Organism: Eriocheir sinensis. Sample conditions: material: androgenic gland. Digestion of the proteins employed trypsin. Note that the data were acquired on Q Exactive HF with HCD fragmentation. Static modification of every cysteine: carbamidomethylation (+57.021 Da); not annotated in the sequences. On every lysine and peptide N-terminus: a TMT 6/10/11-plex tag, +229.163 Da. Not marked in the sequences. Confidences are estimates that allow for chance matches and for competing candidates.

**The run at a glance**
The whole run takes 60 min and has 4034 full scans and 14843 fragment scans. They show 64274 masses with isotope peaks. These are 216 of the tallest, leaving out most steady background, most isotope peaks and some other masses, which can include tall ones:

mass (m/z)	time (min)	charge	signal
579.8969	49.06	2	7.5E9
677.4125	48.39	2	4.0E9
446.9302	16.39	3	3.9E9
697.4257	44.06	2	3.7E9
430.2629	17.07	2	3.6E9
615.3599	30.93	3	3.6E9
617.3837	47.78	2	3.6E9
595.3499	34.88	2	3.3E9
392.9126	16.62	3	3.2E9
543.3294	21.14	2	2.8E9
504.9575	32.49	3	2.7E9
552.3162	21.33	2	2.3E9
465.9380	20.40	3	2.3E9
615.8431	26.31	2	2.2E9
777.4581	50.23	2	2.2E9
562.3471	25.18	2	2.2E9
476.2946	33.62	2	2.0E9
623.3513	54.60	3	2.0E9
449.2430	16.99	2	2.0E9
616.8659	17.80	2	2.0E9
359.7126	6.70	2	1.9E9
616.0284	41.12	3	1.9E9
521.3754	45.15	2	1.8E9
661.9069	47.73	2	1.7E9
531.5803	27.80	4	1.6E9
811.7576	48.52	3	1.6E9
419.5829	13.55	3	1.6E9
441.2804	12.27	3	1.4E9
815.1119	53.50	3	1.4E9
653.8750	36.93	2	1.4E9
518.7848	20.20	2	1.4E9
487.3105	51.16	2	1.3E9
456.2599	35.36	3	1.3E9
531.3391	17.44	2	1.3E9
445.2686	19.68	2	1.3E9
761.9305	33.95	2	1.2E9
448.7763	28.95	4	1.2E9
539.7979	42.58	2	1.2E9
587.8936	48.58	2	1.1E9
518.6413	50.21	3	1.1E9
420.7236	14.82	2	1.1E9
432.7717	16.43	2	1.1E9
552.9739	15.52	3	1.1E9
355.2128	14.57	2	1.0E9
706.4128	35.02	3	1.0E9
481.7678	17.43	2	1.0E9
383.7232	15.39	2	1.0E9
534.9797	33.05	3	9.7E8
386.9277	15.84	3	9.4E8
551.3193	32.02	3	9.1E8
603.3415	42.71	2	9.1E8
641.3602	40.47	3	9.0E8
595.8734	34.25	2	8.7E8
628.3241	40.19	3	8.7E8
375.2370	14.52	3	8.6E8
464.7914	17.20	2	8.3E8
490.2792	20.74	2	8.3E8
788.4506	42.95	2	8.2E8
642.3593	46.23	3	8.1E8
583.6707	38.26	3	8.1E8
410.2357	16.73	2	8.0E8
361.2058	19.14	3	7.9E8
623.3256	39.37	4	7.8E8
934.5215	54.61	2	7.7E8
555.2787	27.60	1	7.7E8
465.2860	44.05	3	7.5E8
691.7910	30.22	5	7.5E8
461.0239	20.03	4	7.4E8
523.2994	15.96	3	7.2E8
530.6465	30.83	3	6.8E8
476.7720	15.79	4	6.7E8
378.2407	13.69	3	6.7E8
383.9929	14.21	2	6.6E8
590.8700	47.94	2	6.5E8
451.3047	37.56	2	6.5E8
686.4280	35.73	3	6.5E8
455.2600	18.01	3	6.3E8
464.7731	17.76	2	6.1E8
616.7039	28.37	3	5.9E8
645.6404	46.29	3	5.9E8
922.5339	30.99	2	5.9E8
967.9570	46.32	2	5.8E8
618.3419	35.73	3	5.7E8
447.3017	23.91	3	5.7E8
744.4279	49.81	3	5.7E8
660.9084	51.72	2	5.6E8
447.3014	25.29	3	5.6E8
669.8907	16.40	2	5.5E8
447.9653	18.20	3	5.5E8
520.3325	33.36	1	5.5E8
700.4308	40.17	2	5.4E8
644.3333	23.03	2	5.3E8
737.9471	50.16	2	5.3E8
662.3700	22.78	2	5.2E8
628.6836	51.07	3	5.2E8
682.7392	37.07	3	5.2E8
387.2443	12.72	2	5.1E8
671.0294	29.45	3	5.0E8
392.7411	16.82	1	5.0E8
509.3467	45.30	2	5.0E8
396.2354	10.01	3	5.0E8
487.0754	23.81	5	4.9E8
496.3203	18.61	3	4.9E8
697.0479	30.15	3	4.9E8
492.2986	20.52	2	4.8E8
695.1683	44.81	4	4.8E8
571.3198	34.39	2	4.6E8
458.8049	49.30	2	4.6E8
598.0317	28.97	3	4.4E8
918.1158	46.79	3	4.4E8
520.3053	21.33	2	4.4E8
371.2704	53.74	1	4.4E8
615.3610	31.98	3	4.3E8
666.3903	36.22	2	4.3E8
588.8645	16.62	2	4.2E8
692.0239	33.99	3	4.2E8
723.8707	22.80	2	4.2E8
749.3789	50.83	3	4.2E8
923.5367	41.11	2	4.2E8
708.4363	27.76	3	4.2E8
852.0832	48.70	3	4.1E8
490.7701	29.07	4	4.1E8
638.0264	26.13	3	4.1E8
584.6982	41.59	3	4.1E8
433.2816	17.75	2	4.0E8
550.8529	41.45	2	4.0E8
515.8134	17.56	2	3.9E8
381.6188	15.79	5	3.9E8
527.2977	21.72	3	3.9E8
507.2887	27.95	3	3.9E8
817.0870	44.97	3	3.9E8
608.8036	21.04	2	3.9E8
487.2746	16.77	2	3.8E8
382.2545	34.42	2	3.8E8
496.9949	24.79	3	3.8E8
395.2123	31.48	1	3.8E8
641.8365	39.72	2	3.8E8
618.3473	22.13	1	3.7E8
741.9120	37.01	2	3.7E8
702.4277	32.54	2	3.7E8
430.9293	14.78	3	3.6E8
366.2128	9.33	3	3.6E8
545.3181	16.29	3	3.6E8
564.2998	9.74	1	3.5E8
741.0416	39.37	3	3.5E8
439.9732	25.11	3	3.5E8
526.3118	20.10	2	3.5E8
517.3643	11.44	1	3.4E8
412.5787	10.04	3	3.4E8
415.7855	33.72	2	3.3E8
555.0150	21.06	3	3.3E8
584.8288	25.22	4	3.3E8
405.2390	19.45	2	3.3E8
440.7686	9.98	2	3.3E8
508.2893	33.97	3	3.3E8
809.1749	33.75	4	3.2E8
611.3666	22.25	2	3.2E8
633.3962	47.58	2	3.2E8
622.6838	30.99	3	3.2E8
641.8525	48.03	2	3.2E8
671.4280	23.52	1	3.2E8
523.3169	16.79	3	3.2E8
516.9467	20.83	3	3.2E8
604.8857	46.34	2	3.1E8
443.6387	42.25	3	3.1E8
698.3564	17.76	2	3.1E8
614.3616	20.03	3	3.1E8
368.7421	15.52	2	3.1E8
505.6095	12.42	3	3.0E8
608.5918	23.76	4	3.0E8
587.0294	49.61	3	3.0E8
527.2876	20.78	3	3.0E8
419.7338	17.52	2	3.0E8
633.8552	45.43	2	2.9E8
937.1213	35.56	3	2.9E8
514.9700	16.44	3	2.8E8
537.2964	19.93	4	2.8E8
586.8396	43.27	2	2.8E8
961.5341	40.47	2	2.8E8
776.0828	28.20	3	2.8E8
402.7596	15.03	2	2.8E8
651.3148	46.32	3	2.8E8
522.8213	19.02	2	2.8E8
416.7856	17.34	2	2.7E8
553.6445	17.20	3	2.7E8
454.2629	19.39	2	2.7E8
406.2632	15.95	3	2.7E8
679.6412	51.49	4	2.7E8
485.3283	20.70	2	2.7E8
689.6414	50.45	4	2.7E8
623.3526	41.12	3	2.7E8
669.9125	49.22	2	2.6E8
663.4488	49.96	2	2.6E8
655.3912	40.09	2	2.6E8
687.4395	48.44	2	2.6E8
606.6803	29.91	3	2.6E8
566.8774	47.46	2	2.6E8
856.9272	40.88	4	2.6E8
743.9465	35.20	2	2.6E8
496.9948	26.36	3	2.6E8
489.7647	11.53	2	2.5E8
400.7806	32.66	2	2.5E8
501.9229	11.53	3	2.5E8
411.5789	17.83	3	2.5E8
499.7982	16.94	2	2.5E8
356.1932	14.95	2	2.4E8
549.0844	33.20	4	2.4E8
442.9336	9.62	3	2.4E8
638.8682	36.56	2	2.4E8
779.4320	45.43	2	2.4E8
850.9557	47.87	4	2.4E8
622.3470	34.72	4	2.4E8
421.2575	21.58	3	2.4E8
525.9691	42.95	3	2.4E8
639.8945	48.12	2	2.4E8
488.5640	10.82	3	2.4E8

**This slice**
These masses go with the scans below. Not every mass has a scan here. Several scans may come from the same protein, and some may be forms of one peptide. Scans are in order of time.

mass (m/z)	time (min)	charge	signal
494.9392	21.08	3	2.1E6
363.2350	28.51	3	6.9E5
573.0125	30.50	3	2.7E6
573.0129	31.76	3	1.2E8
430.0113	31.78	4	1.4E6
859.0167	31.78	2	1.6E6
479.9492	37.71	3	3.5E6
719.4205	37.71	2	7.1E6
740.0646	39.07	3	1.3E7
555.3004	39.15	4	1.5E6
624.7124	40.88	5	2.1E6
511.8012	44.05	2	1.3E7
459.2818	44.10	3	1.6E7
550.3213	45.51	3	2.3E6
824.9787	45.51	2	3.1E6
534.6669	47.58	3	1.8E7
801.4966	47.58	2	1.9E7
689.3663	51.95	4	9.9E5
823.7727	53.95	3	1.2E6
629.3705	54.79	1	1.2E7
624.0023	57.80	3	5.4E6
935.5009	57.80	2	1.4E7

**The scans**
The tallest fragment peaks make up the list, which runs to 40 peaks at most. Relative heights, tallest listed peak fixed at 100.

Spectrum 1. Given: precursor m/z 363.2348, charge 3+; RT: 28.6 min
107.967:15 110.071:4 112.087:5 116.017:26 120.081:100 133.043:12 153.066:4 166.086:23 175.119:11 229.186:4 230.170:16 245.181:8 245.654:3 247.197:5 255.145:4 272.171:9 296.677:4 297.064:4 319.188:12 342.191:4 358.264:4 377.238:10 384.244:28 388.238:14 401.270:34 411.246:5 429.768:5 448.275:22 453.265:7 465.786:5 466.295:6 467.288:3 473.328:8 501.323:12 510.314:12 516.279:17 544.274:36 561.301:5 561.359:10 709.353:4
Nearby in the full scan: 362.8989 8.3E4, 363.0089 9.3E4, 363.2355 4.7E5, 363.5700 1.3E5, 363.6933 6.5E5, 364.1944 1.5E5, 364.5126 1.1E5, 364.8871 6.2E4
Peptide call: FAIVRPR
Confidence: very high, 98%
Protein: 5'-3' exoribonuclease 2 homolog (Xrn2, A0A2I6QAZ6, Eriocheir sinensis)
Fragment ions:
mz,ion
175.119,y1 +R
272.171,y2 +P
377.238,b1 +F
448.275,b2 +A
561.359,b3 +I
255.145,y2-NH3
411.246,y3-NH3
510.314,y4-NH3
112.087,Imm-R-NH3
120.081,Imm-F
230.170,whole tag

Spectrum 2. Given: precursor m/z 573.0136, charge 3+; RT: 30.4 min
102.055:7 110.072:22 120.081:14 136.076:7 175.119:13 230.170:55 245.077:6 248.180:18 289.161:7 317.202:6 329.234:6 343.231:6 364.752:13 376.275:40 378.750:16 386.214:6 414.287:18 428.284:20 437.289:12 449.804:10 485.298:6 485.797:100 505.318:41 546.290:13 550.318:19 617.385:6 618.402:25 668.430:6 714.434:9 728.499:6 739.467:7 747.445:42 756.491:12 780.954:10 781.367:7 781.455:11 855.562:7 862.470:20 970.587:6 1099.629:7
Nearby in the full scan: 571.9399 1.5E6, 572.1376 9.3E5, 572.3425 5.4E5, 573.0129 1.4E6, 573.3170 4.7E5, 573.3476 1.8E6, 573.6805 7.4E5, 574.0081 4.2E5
Peptide call: RLVSAVN(+0.98)EIEK
Confidence: very high, 99%
Protein: Arginine kinase (Q9NH48, Eriocheir sinensis)
Fragment ions:
mz,ion
376.275,y1 +K
505.318,y2 +E
618.402,y3 +I
747.445,y4 +E
862.470,y5 +N(+0.98)
343.231,b4(2+)
756.491,b5 +A
378.750,b5(2+)
855.562,b6 +V
428.284,b6(2+)
970.587,b7 +N(+0.98)
485.797,b7(2+)
1099.629,b8 +E
550.318,b8(2+)
668.430,b4-NH3
739.467,b5-NH3
728.499,a5
245.077,int. N(+0.98)E
102.055,Imm-E
230.170,whole tag

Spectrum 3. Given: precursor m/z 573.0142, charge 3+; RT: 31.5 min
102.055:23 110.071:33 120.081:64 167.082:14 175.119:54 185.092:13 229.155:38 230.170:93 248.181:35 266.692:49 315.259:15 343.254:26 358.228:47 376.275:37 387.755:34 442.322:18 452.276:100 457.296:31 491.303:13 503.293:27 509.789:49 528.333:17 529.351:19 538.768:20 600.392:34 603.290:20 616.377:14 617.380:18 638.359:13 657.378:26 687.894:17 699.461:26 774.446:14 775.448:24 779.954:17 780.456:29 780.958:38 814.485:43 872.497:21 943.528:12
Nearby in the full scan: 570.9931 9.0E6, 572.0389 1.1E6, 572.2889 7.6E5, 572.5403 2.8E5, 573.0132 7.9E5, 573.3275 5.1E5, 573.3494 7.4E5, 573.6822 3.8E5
Peptide call: LVSAVN(+0.98)EIEKR
Confidence: very high, 99%
Protein: Arginine kinase (Q9NH48, Eriocheir sinensis)
Fragment ions:
mz,ion
175.119,y1 +R
266.692,y2(2+) +K
387.755,y4(2+) +IE
452.276,y5(2+) +E
509.789,y6(2+) +N(+0.98)
638.359,y9(2+) +SAV
687.894,y10(2+) +V
343.254,b1 +L
442.322,b2 +V
529.351,b3 +S
600.392,b4 +A
699.461,b5 +V
814.485,b6 +N(+0.98)
943.528,b7 +E
315.259,a1
102.055,Imm-E
230.170,whole tag

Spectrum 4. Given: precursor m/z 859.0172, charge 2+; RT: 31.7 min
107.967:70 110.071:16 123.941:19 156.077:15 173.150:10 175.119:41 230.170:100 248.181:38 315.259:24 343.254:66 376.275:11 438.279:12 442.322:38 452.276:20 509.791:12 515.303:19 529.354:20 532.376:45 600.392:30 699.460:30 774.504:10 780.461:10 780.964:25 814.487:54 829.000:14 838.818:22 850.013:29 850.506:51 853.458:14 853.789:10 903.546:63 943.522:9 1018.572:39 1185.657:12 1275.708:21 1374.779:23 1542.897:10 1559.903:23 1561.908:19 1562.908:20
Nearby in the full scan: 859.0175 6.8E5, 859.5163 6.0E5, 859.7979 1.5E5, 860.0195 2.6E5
The same neutral mass as scan 3, at another charge and at about the same time. The peaks in common include that scan's b3, b4, b5, b6, b7, y1, y5(2+) and y6(2+).
Peptide call: LVSAVN(+0.98)EIEKR
Confidence: very high, 99%
Protein: Arginine kinase (Q9NH48, Eriocheir sinensis)
Fragment ions:
mz,ion
175.119,y1 +R
532.376,y2 +K
774.504,y4 +IE
903.546,y5 +E
452.276,y5(2+)
1018.572,y6 +N(+0.98)
509.791,y6(2+)
1275.708,y9 +SAV
1374.779,y10 +V
343.254,b1 +L
442.322,b2 +V
529.354,b3 +S
600.392,b4 +A
699.460,b5 +V
814.487,b6 +N(+0.98)
943.522,b7 +E
1185.657,b9 +IE
315.259,a1
850.013,prec-H2O(2+)
850.506,prec-NH3(2+)
230.170,whole tag

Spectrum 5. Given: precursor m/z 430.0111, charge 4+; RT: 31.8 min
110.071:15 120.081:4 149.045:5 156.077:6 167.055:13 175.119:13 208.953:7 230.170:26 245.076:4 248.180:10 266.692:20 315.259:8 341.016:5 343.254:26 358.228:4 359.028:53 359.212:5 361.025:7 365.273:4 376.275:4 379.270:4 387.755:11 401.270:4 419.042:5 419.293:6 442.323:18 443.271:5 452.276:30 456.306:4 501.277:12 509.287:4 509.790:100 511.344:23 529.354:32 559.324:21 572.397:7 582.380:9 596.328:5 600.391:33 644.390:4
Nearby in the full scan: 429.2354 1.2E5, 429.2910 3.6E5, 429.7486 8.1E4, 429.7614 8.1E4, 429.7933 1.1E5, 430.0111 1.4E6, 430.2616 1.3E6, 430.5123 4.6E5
Same neutral mass as scan 4, in a different charge state and at about the same time. The peaks in common include that scan's b1, b2, b3, b4, y1, y5(2+) and y6(2+).
Peptide call: LVSAVN(+0.98)EIEKR
Confidence: very high, 99%
Protein: Arginine kinase (Q9NH48, Eriocheir sinensis)
Fragment ions:
mz,ion
175.119,y1 +R
266.692,y2(2+) +K
387.755,y4(2+) +IE
452.276,y5(2+) +E
509.790,y6(2+) +N(+0.98)
559.324,y7(2+) +V
343.254,b1 +L
442.323,b2 +V
529.354,b3 +S
600.391,b4 +A
644.390,y3-NH3
443.271,y5-H2O(2+)
501.277,y6-NH3(2+)
511.344,b3-H2O
582.380,b4-H2O
315.259,a1
572.397,a4
245.076,int. N(+0.98)E
230.170,whole tag

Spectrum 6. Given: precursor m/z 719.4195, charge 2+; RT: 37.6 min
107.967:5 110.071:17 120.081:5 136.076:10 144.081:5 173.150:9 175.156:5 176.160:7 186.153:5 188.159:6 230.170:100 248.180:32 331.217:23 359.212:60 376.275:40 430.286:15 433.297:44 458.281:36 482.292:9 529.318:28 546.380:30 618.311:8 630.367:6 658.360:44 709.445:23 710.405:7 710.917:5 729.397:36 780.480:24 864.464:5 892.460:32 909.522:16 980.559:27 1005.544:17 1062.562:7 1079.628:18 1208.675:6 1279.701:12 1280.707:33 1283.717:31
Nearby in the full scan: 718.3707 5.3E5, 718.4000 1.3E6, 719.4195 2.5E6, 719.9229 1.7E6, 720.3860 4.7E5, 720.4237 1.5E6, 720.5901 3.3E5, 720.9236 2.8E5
Peptide call: EVAEAYLGK
Confidence: very high, 99%
Protein: Heat shock protein 70 (HSP70, A0AAF0Z394, Eriocheir sinensis)
Fragment ions:
mz,ion
376.275,y1 +K
433.297,y2 +G
546.380,y3 +L
709.445,y4 +Y
780.480,y5 +A
909.522,y6 +E
980.559,y7 +A
1079.628,y8 +V
359.212,b1 +E
458.281,b2 +V
529.318,b3 +A
658.360,b4 +E
729.397,b5 +A
892.460,b6 +Y
1005.544,b7 +L
1062.562,b8 +G
331.217,a1
430.286,a2
630.367,a4
864.464,a6
136.076,Imm-Y
230.170,whole tag

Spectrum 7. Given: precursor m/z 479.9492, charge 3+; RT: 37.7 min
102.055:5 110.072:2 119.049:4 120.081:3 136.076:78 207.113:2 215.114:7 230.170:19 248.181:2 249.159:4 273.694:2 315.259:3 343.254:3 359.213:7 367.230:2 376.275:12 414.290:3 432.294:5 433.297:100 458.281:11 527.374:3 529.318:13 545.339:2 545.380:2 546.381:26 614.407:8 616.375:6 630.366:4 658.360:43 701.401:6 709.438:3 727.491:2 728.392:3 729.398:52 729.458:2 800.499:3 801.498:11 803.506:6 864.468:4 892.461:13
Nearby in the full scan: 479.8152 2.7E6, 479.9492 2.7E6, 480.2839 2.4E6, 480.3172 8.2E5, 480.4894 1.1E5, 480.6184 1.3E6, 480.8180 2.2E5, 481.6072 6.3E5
The same neutral mass as scan 6, in a different charge state and at about the same time. The peaks in common include that scan's b3, b4, b5, b6, y1, y2, y3 and y4.
Peptide call: EVAEAYLGK
Confidence: very high, 99%
Protein: Heat shock protein 70 (HSP70, A0AAF0Z394, Eriocheir sinensis)
Fragment ions:
mz,ion
376.275,y1 +K
433.297,y2 +G
546.381,y3 +L
273.694,y3(2+)
709.438,y4 +Y
359.213,b1 +E
458.281,b2 +V
529.318,b3 +A
658.360,b4 +E
729.398,b5 +A
892.461,b6 +Y
630.366,a4
701.401,a5
864.468,a6
102.055,Imm-E
136.076,Imm-Y
230.170,whole tag

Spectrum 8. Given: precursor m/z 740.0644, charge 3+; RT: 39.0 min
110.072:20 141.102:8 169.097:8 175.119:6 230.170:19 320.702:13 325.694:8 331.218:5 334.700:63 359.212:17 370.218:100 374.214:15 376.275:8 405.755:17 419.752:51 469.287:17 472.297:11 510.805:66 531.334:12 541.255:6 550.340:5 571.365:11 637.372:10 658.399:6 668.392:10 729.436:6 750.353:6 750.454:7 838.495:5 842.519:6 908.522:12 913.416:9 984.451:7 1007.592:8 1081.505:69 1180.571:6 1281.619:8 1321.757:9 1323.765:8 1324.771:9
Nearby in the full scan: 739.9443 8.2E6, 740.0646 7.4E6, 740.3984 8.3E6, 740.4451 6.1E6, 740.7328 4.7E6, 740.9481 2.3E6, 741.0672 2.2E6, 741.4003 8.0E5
Peptide call: TVTHAVVTVPAYFNDAQR
Confidence: very high, 99%
Protein: Heat shock protein 70 (HSP70, A0AAF0Z394, Eriocheir sinensis)
Fragment ions:
mz,ion
175.119,y1 +R
374.214,y3 +AQ
750.353,y6 +FND
913.416,y7 +Y
984.451,y8 +A
1081.505,y9 +P
541.255,y9(2+)
1180.571,y10 +V
1281.619,y11 +T
331.218,b1 +T
531.334,b3 +VT
668.392,b4 +H
334.700,b4(2+)
370.218,b5(2+) +A
838.495,b6 +V
419.752,b6(2+)
469.287,b7(2+) +V
325.694,b4-H2O(2+)
510.805,b8-H2O(2+)
141.102,int. PA-CO
169.097,int. PA
110.072,Imm-H
230.170,whole tag

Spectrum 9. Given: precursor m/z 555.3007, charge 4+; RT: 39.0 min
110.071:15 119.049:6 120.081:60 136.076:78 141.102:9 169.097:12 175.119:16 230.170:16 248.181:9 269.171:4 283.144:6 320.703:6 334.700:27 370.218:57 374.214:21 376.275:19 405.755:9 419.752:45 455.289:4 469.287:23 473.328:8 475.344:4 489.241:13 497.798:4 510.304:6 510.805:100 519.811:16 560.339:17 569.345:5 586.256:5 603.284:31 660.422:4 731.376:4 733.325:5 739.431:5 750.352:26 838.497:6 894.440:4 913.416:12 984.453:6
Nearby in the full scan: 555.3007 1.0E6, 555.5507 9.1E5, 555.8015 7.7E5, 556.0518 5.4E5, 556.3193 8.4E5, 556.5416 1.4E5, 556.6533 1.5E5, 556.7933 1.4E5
Same neutral mass as scan 8, at another charge and at about the same time. The peaks in common include scan 8's b6, b6(2+), b7(2+), y1, y3, y6, y7 and y8.
Peptide call: TVTHAVVTVPAYFNDAQR
Confidence: very high, 99%
Protein: Heat shock protein 70 (HSP70, A0AAF0Z394, Eriocheir sinensis)
Fragment ions:
mz,ion
175.119,y1 +R
374.214,y3 +AQ
489.241,y4 +D
603.284,y5 +N
750.352,y6 +F
913.416,y7 +Y
984.453,y8 +A
334.700,b4(2+)
739.431,b5 +A
370.218,b5(2+)
838.497,b6 +V
419.752,b6(2+)
469.287,b7(2+) +V
519.811,b8(2+) +T
569.345,b9(2+) +V
586.256,y5-NH3
733.325,y6-NH3
731.376,y13-H2O(2+)
510.805,b8-H2O(2+)
560.339,b9-H2O(2+)
141.102,int. PA-CO
169.097,int. PA
110.071,Imm-H
120.081,Imm-F
136.076,Imm-Y
230.170,whole tag

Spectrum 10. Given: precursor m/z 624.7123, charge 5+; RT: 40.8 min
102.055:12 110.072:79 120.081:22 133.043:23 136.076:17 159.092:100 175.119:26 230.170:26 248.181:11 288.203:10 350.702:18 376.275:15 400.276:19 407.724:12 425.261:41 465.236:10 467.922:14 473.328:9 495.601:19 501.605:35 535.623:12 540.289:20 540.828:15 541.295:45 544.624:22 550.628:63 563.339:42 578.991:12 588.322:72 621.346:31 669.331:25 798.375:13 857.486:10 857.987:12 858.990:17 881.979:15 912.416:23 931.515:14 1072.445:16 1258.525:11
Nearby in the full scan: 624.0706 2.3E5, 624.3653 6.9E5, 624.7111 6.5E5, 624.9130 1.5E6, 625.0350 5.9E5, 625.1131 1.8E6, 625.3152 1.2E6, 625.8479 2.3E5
Peptide call: GIYHNDN(+0.98)KTFLVWCNEEDHLR
Confidence: high, 90%
Protein: Arginine kinase (Q9NH48, Eriocheir sinensis)
Fragment ions:
mz,ion
175.119,y1 +R
288.203,y2 +L
425.261,y3 +H
540.289,y4 +D
669.331,y5 +E
798.375,y6 +E
912.416,y7 +N
1072.445,y8 +C
1258.525,y9 +W
400.276,b2 +GI
563.339,b3 +Y
350.702,b4(2+) +H
407.724,b5(2+) +N
465.236,b6(2+) +D
467.922,b8(3+) +N(+0.98)K
501.605,b9(3+) +T
550.628,b10(3+) +F
881.979,b11(2+) +L
588.322,b11(3+)
931.515,b12(2+) +V
621.346,b12(3+)
102.055,Imm-E
110.072,Imm-H
120.081,Imm-F
133.043,Imm-C(cam)
136.076,Imm-Y
159.092,Imm-W
230.170,whole tag

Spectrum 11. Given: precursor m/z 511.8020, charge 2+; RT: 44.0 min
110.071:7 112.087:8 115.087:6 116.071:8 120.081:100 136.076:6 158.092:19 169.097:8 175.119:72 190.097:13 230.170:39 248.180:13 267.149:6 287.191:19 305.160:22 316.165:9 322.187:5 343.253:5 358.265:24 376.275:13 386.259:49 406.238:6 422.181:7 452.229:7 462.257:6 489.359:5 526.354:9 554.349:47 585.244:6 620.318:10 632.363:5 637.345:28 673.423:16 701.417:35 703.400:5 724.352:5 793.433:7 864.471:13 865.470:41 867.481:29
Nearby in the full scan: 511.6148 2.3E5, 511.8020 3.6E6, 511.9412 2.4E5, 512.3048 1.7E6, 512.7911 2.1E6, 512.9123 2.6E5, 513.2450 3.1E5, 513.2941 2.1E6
Peptide call: GVPAFFR
Confidence: high, 95%
Protein: 5'-3' exoribonuclease 2 homolog (Xrn2, A0A2I6QAZ6, Eriocheir sinensis)
Fragment ions:
mz,ion
175.119,y1 +R
322.187,y2 +F
637.345,y5 +PAF
287.191,b1 +G
386.259,b2 +V
554.349,b4 +PA
701.417,b5 +F
158.092,y1-NH3
305.160,y2-NH3
452.229,y3-NH3
620.318,y5-NH3
358.265,a2
526.354,a4
673.423,a5
169.097,int. PA
316.165,int. PAF
112.087,Imm-R-NH3
120.081,Imm-F
230.170,whole tag

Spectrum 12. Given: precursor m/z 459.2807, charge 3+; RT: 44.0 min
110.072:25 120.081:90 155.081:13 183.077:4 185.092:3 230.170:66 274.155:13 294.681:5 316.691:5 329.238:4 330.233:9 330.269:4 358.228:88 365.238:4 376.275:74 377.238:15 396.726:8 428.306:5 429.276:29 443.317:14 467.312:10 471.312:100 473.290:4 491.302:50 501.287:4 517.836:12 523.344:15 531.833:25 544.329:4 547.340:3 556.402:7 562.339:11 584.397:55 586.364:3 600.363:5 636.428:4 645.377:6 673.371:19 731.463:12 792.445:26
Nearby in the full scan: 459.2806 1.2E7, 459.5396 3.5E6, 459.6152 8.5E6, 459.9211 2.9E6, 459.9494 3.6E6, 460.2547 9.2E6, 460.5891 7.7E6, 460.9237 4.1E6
Peptide call: QLLMDIGK
Confidence: moderate, 80%
Could also be: something unlisted (very low, 20%)
Protein: Serine/threonine-protein kinase TOR (mTOR, A0A8K1YT57, Eriocheir sinensis), if the peptide is right
Fragment ions:
mz,ion
376.275,y1 +K
792.445,y5
396.726,y5(2+)
358.228,b1 +Q
471.312,b2 +L
584.397,b3 +L
330.233,a1
443.317,a2
556.402,a3
230.170,whole tag

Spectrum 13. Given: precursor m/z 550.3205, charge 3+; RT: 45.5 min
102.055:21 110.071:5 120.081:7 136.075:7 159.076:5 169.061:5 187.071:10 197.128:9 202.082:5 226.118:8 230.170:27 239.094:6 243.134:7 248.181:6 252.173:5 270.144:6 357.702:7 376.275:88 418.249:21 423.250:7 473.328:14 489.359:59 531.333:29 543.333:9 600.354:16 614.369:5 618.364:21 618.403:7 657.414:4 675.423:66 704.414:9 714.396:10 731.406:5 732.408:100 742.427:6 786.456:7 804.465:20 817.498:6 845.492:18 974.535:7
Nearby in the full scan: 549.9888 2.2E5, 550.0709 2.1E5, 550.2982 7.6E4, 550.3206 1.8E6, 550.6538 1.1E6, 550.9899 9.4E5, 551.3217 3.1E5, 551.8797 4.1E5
Peptide call: STLSNLEGELK
Confidence: very high, 99%
Protein: Arginine kinase (Q9NH48, Eriocheir sinensis)
Fragment ions:
mz,ion
376.275,y1 +K
489.359,y2 +L
618.403,y3 +E
675.423,y4 +G
804.465,y5 +E
418.249,b2 +ST
531.333,b3 +L
618.364,b4 +S
732.408,b5 +N
845.492,b6 +L
974.535,b7 +E
657.414,y4-H2O
786.456,y5-H2O
600.354,b4-H2O
714.396,b5-H2O
704.414,a5
817.498,a6
159.076,int. EG-CO
169.061,int. EG-H2O
187.071,int. EG
202.082,int. SN
243.134,int. LE
102.055,Imm-E
230.170,whole tag

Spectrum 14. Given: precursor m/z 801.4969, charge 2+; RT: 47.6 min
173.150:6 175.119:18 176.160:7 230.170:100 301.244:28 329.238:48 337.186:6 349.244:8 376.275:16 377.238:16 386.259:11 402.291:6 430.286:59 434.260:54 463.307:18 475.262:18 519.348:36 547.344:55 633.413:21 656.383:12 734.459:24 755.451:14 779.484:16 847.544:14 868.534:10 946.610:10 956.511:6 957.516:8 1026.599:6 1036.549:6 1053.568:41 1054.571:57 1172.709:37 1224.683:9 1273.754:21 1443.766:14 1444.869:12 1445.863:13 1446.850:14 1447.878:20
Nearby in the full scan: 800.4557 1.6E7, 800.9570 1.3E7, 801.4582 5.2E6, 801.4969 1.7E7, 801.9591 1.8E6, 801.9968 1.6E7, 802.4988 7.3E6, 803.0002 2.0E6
Peptide call: VTPEVLTGLSK
Confidence: very high, 99%
Protein: L-dopachrome isomerase (MIF, E7CW70, Eriocheir sinensis)
Fragment ions:
mz,ion
376.275,y1 +K
463.307,y2 +S
633.413,y4 +GL
734.459,y5 +T
847.544,y6 +L
946.610,y7 +V
1172.709,y9 +PE
1273.754,y10 +T
329.238,b1 +V
430.286,b2 +T
656.383,b4 +PE
755.451,b5 +V
868.534,b6 +L
1026.599,b8 +TG
301.244,a1
402.291,a2
230.170,whole tag

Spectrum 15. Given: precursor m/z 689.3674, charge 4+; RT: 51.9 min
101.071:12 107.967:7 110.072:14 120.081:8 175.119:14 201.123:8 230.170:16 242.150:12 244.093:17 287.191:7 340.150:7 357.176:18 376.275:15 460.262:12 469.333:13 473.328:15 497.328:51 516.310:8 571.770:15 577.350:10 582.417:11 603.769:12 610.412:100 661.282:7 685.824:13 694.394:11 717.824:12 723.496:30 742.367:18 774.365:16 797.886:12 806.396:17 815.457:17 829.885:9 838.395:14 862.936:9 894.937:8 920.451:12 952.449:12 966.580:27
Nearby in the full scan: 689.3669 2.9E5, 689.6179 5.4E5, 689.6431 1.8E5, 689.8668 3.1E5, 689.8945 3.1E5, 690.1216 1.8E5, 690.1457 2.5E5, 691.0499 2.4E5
Peptide call: GPILLQDIQLLDEM(+15.99)AHFDRER
Confidence: very high, 98%
Protein: Catalase (I6LKQ4, Eriocheir sinensis)
Fragment ions:
mz,ion
175.119,y1 +R
460.262,y3 +RE
603.769,y9(2+)
661.282,y10(2+) +D
717.824,y11(2+) +L
774.365,y12(2+) +L
838.395,y13(2+) +Q
894.937,y14(2+) +I
952.449,y15(2+) +D
287.191,b1 +G
497.328,b3 +PI
610.412,b4 +L
723.496,b5 +L
966.580,b7 +QD
571.770,y9-CH4SO(2+)
685.824,y11-CH4SO(2+)
742.367,y12-CH4SO(2+)
806.396,y13-CH4SO(2+)
829.885,y13-NH3(2+)
862.936,y14-CH4SO(2+)
920.451,y15-CH4SO(2+)
469.333,a3
582.417,a4
242.150,int. LQ
244.093,int. QD
357.176,int. LQD
101.071,Imm-Q
110.072,Imm-H
120.081,Imm-F
230.170,whole tag

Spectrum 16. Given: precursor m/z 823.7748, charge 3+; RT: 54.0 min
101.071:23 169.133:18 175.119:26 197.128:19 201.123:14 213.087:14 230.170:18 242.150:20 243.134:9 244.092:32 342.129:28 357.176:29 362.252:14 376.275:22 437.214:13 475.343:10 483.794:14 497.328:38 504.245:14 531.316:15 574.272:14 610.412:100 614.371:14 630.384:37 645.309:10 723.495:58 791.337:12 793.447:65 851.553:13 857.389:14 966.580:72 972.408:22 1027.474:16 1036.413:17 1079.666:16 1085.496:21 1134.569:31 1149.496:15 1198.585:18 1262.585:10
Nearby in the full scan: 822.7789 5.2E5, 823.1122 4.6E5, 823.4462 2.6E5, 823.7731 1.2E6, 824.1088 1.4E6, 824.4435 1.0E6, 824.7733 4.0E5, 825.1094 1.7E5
Against scan 15, the neutral mass is about 285.14 Da lighter. The peaks in common include that scan's b3, b4, b5, b7 and y1.
Peptide call: GPILLQDIQLLDEM(+15.99)AHFDR
Confidence: high, 90%
Protein: Catalase (I6LKQ4, Eriocheir sinensis)
Fragment ions:
mz,ion
175.119,y1 +R
437.214,y3 +FD
574.272,y4 +H
645.309,y5 +A
1036.413,y8 +DEM(+15.99)
1149.496,y9 +L
1262.585,y10 +L
497.328,b3 +GPI
610.412,b4 +L
723.495,b5 +L
851.553,b6 +Q
966.580,b7 +D
1079.666,b8 +I
857.389,y7-CH4SO
1085.496,y9-CH4SO
1198.585,y10-CH4SO
242.150,int. LQ
244.092,int. QD
357.176,int. LQD
101.071,Imm-Q
230.170,whole tag

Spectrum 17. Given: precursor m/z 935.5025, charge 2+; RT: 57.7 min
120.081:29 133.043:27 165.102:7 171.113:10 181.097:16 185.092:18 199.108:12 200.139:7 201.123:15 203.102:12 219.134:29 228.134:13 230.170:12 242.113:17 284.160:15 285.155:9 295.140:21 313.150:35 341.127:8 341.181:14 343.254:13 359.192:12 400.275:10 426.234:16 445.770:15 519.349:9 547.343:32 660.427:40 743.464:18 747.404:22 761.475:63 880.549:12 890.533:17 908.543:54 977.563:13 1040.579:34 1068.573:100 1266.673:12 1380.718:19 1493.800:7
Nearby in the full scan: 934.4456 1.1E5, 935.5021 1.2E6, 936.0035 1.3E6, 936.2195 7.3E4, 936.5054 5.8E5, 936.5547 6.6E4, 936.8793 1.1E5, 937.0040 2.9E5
Peptide call: LGFLTFCPTNLGTTV
Confidence: very high, 99%
Protein: Arginine kinase (Q9NH48, Eriocheir sinensis)
Fragment ions:
mz,ion
219.134,y2 +TV
343.254,b1 +L
400.275,b2 +G
547.343,b3 +F
660.427,b4 +L
761.475,b5 +T
908.543,b6 +F
1068.573,b7 +C
1266.673,b9 +PT
1380.718,b10 +N
1493.800,b11 +L
201.123,y2-H2O
359.192,y4-H2O
743.464,b5-H2O
890.533,b6-H2O
519.349,a3
880.549,a6
1040.579,a7
171.113,int. LG
181.097,int. PT-H2O
185.092,int. TT-H2O
199.108,int. PT
200.139,int. NL-CO
203.102,int. TT
228.134,int. NL
285.155,int. NLG
295.140,int. PTN-H2O
313.150,int. PTN
426.234,int. PTNL
120.081,Imm-F
133.043,Imm-C(cam)
230.170,whole tag

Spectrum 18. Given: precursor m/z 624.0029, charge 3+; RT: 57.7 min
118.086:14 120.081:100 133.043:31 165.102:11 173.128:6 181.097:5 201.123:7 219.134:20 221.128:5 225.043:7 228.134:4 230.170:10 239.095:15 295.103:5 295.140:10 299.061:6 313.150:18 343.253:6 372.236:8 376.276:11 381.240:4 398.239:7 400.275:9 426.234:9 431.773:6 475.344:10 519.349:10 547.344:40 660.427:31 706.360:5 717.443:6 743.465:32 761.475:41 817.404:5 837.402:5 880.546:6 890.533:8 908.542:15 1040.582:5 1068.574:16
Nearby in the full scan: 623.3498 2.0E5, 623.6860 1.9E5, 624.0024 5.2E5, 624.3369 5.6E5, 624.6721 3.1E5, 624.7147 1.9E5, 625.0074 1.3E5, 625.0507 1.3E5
Same neutral mass as scan 17, in a different charge state and at about the same time. Shared peaks include that scan's b1, b2, b3, b4, b5, b6, b7 and y2.
Peptide call: LGFLTFCPTNLGTTV
Confidence: very high, 99%
Protein: Arginine kinase (Q9NH48, Eriocheir sinensis)
Fragment ions:
mz,ion
118.086,y1 +V
219.134,y2 +T
343.253,b1 +L
400.275,b2 +G
547.344,b3 +F
660.427,b4 +L
761.475,b5 +T
908.542,b6 +F
1068.574,b7 +C
201.123,y2-H2O
743.465,b5-H2O
890.533,b6-H2O
519.349,a3
880.546,a6
1040.582,a7
228.134,int. NL
295.140,int. PTN-H2O
313.150,int. PTN
426.234,int. PTNL
120.081,Imm-F
133.043,Imm-C(cam)
230.170,whole tag

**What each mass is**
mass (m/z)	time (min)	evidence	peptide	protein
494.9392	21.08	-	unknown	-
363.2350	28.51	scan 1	FAIVRPR	Xrn2
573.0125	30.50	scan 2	RLVSAVN(+0.98)EIEK	Arginine kinase (Q9NH48)
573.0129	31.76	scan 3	LVSAVN(+0.98)EIEKR	Arginine kinase (Q9NH48)
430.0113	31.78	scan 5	LVSAVN(+0.98)EIEKR	Arginine kinase (Q9NH48)
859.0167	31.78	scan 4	LVSAVN(+0.98)EIEKR	Arginine kinase (Q9NH48)
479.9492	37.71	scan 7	EVAEAYLGK	HSP70
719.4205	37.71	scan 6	EVAEAYLGK	HSP70
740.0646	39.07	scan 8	TVTHAVVTVPAYFNDAQR	HSP70
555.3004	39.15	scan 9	TVTHAVVTVPAYFNDAQR	HSP70
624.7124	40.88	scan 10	GIYHNDN(+0.98)KTFLVWCNEEDHLR	Arginine kinase (Q9NH48)
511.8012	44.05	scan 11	GVPAFFR	Xrn2
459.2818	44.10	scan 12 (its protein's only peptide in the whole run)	QLLMDIGK (uncertain)	mTOR, if the peptide is right (rests on one peptide)
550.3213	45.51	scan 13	STLSNLEGELK	Arginine kinase (Q9NH48)
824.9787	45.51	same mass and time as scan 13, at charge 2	STLSNLEGELK	Arginine kinase (Q9NH48)
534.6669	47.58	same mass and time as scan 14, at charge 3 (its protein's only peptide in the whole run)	VTPEVLTGLSK	MIF (rests on one peptide)
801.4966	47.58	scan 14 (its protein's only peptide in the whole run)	VTPEVLTGLSK	MIF (rests on one peptide)
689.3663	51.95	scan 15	GPILLQDIQLLDEM(+15.99)AHFDRER	Catalase (I6LKQ4)
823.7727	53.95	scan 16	GPILLQDIQLLDEM(+15.99)AHFDR	Catalase (I6LKQ4)
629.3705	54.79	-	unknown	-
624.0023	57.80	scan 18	LGFLTFCPTNLGTTV	Arginine kinase (Q9NH48)
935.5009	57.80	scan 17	LGFLTFCPTNLGTTV	Arginine kinase (Q9NH48)

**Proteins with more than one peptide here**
- Scans 1 and 11: 2 peptides of 5'-3' exoribonuclease 2 homolog (Xrn2, A0A2I6QAZ6, Eriocheir sinensis). These scans cover residues 2-8 and 90-96 of its 1080 residues.
- Scans 2, 3, 4, 5, 10, 13, 17 and 18: 5 peptides of Arginine kinase (Q9NH48, Eriocheir sinensis). These scans cover residues 154-164, 209-229, 245-256 and 265-279 of its 357 residues.
- Scans 6, 7, 8 and 9: 2 peptides of Heat shock protein 70 (HSP70, A0AAF0Z394, Eriocheir sinensis). These scans cover residues 154-180 of its 654 residues.
- Scans 15 and 16: 2 peptides of Catalase (I6LKQ4, Eriocheir sinensis). These scans cover residues 44-64 of its 513 residues.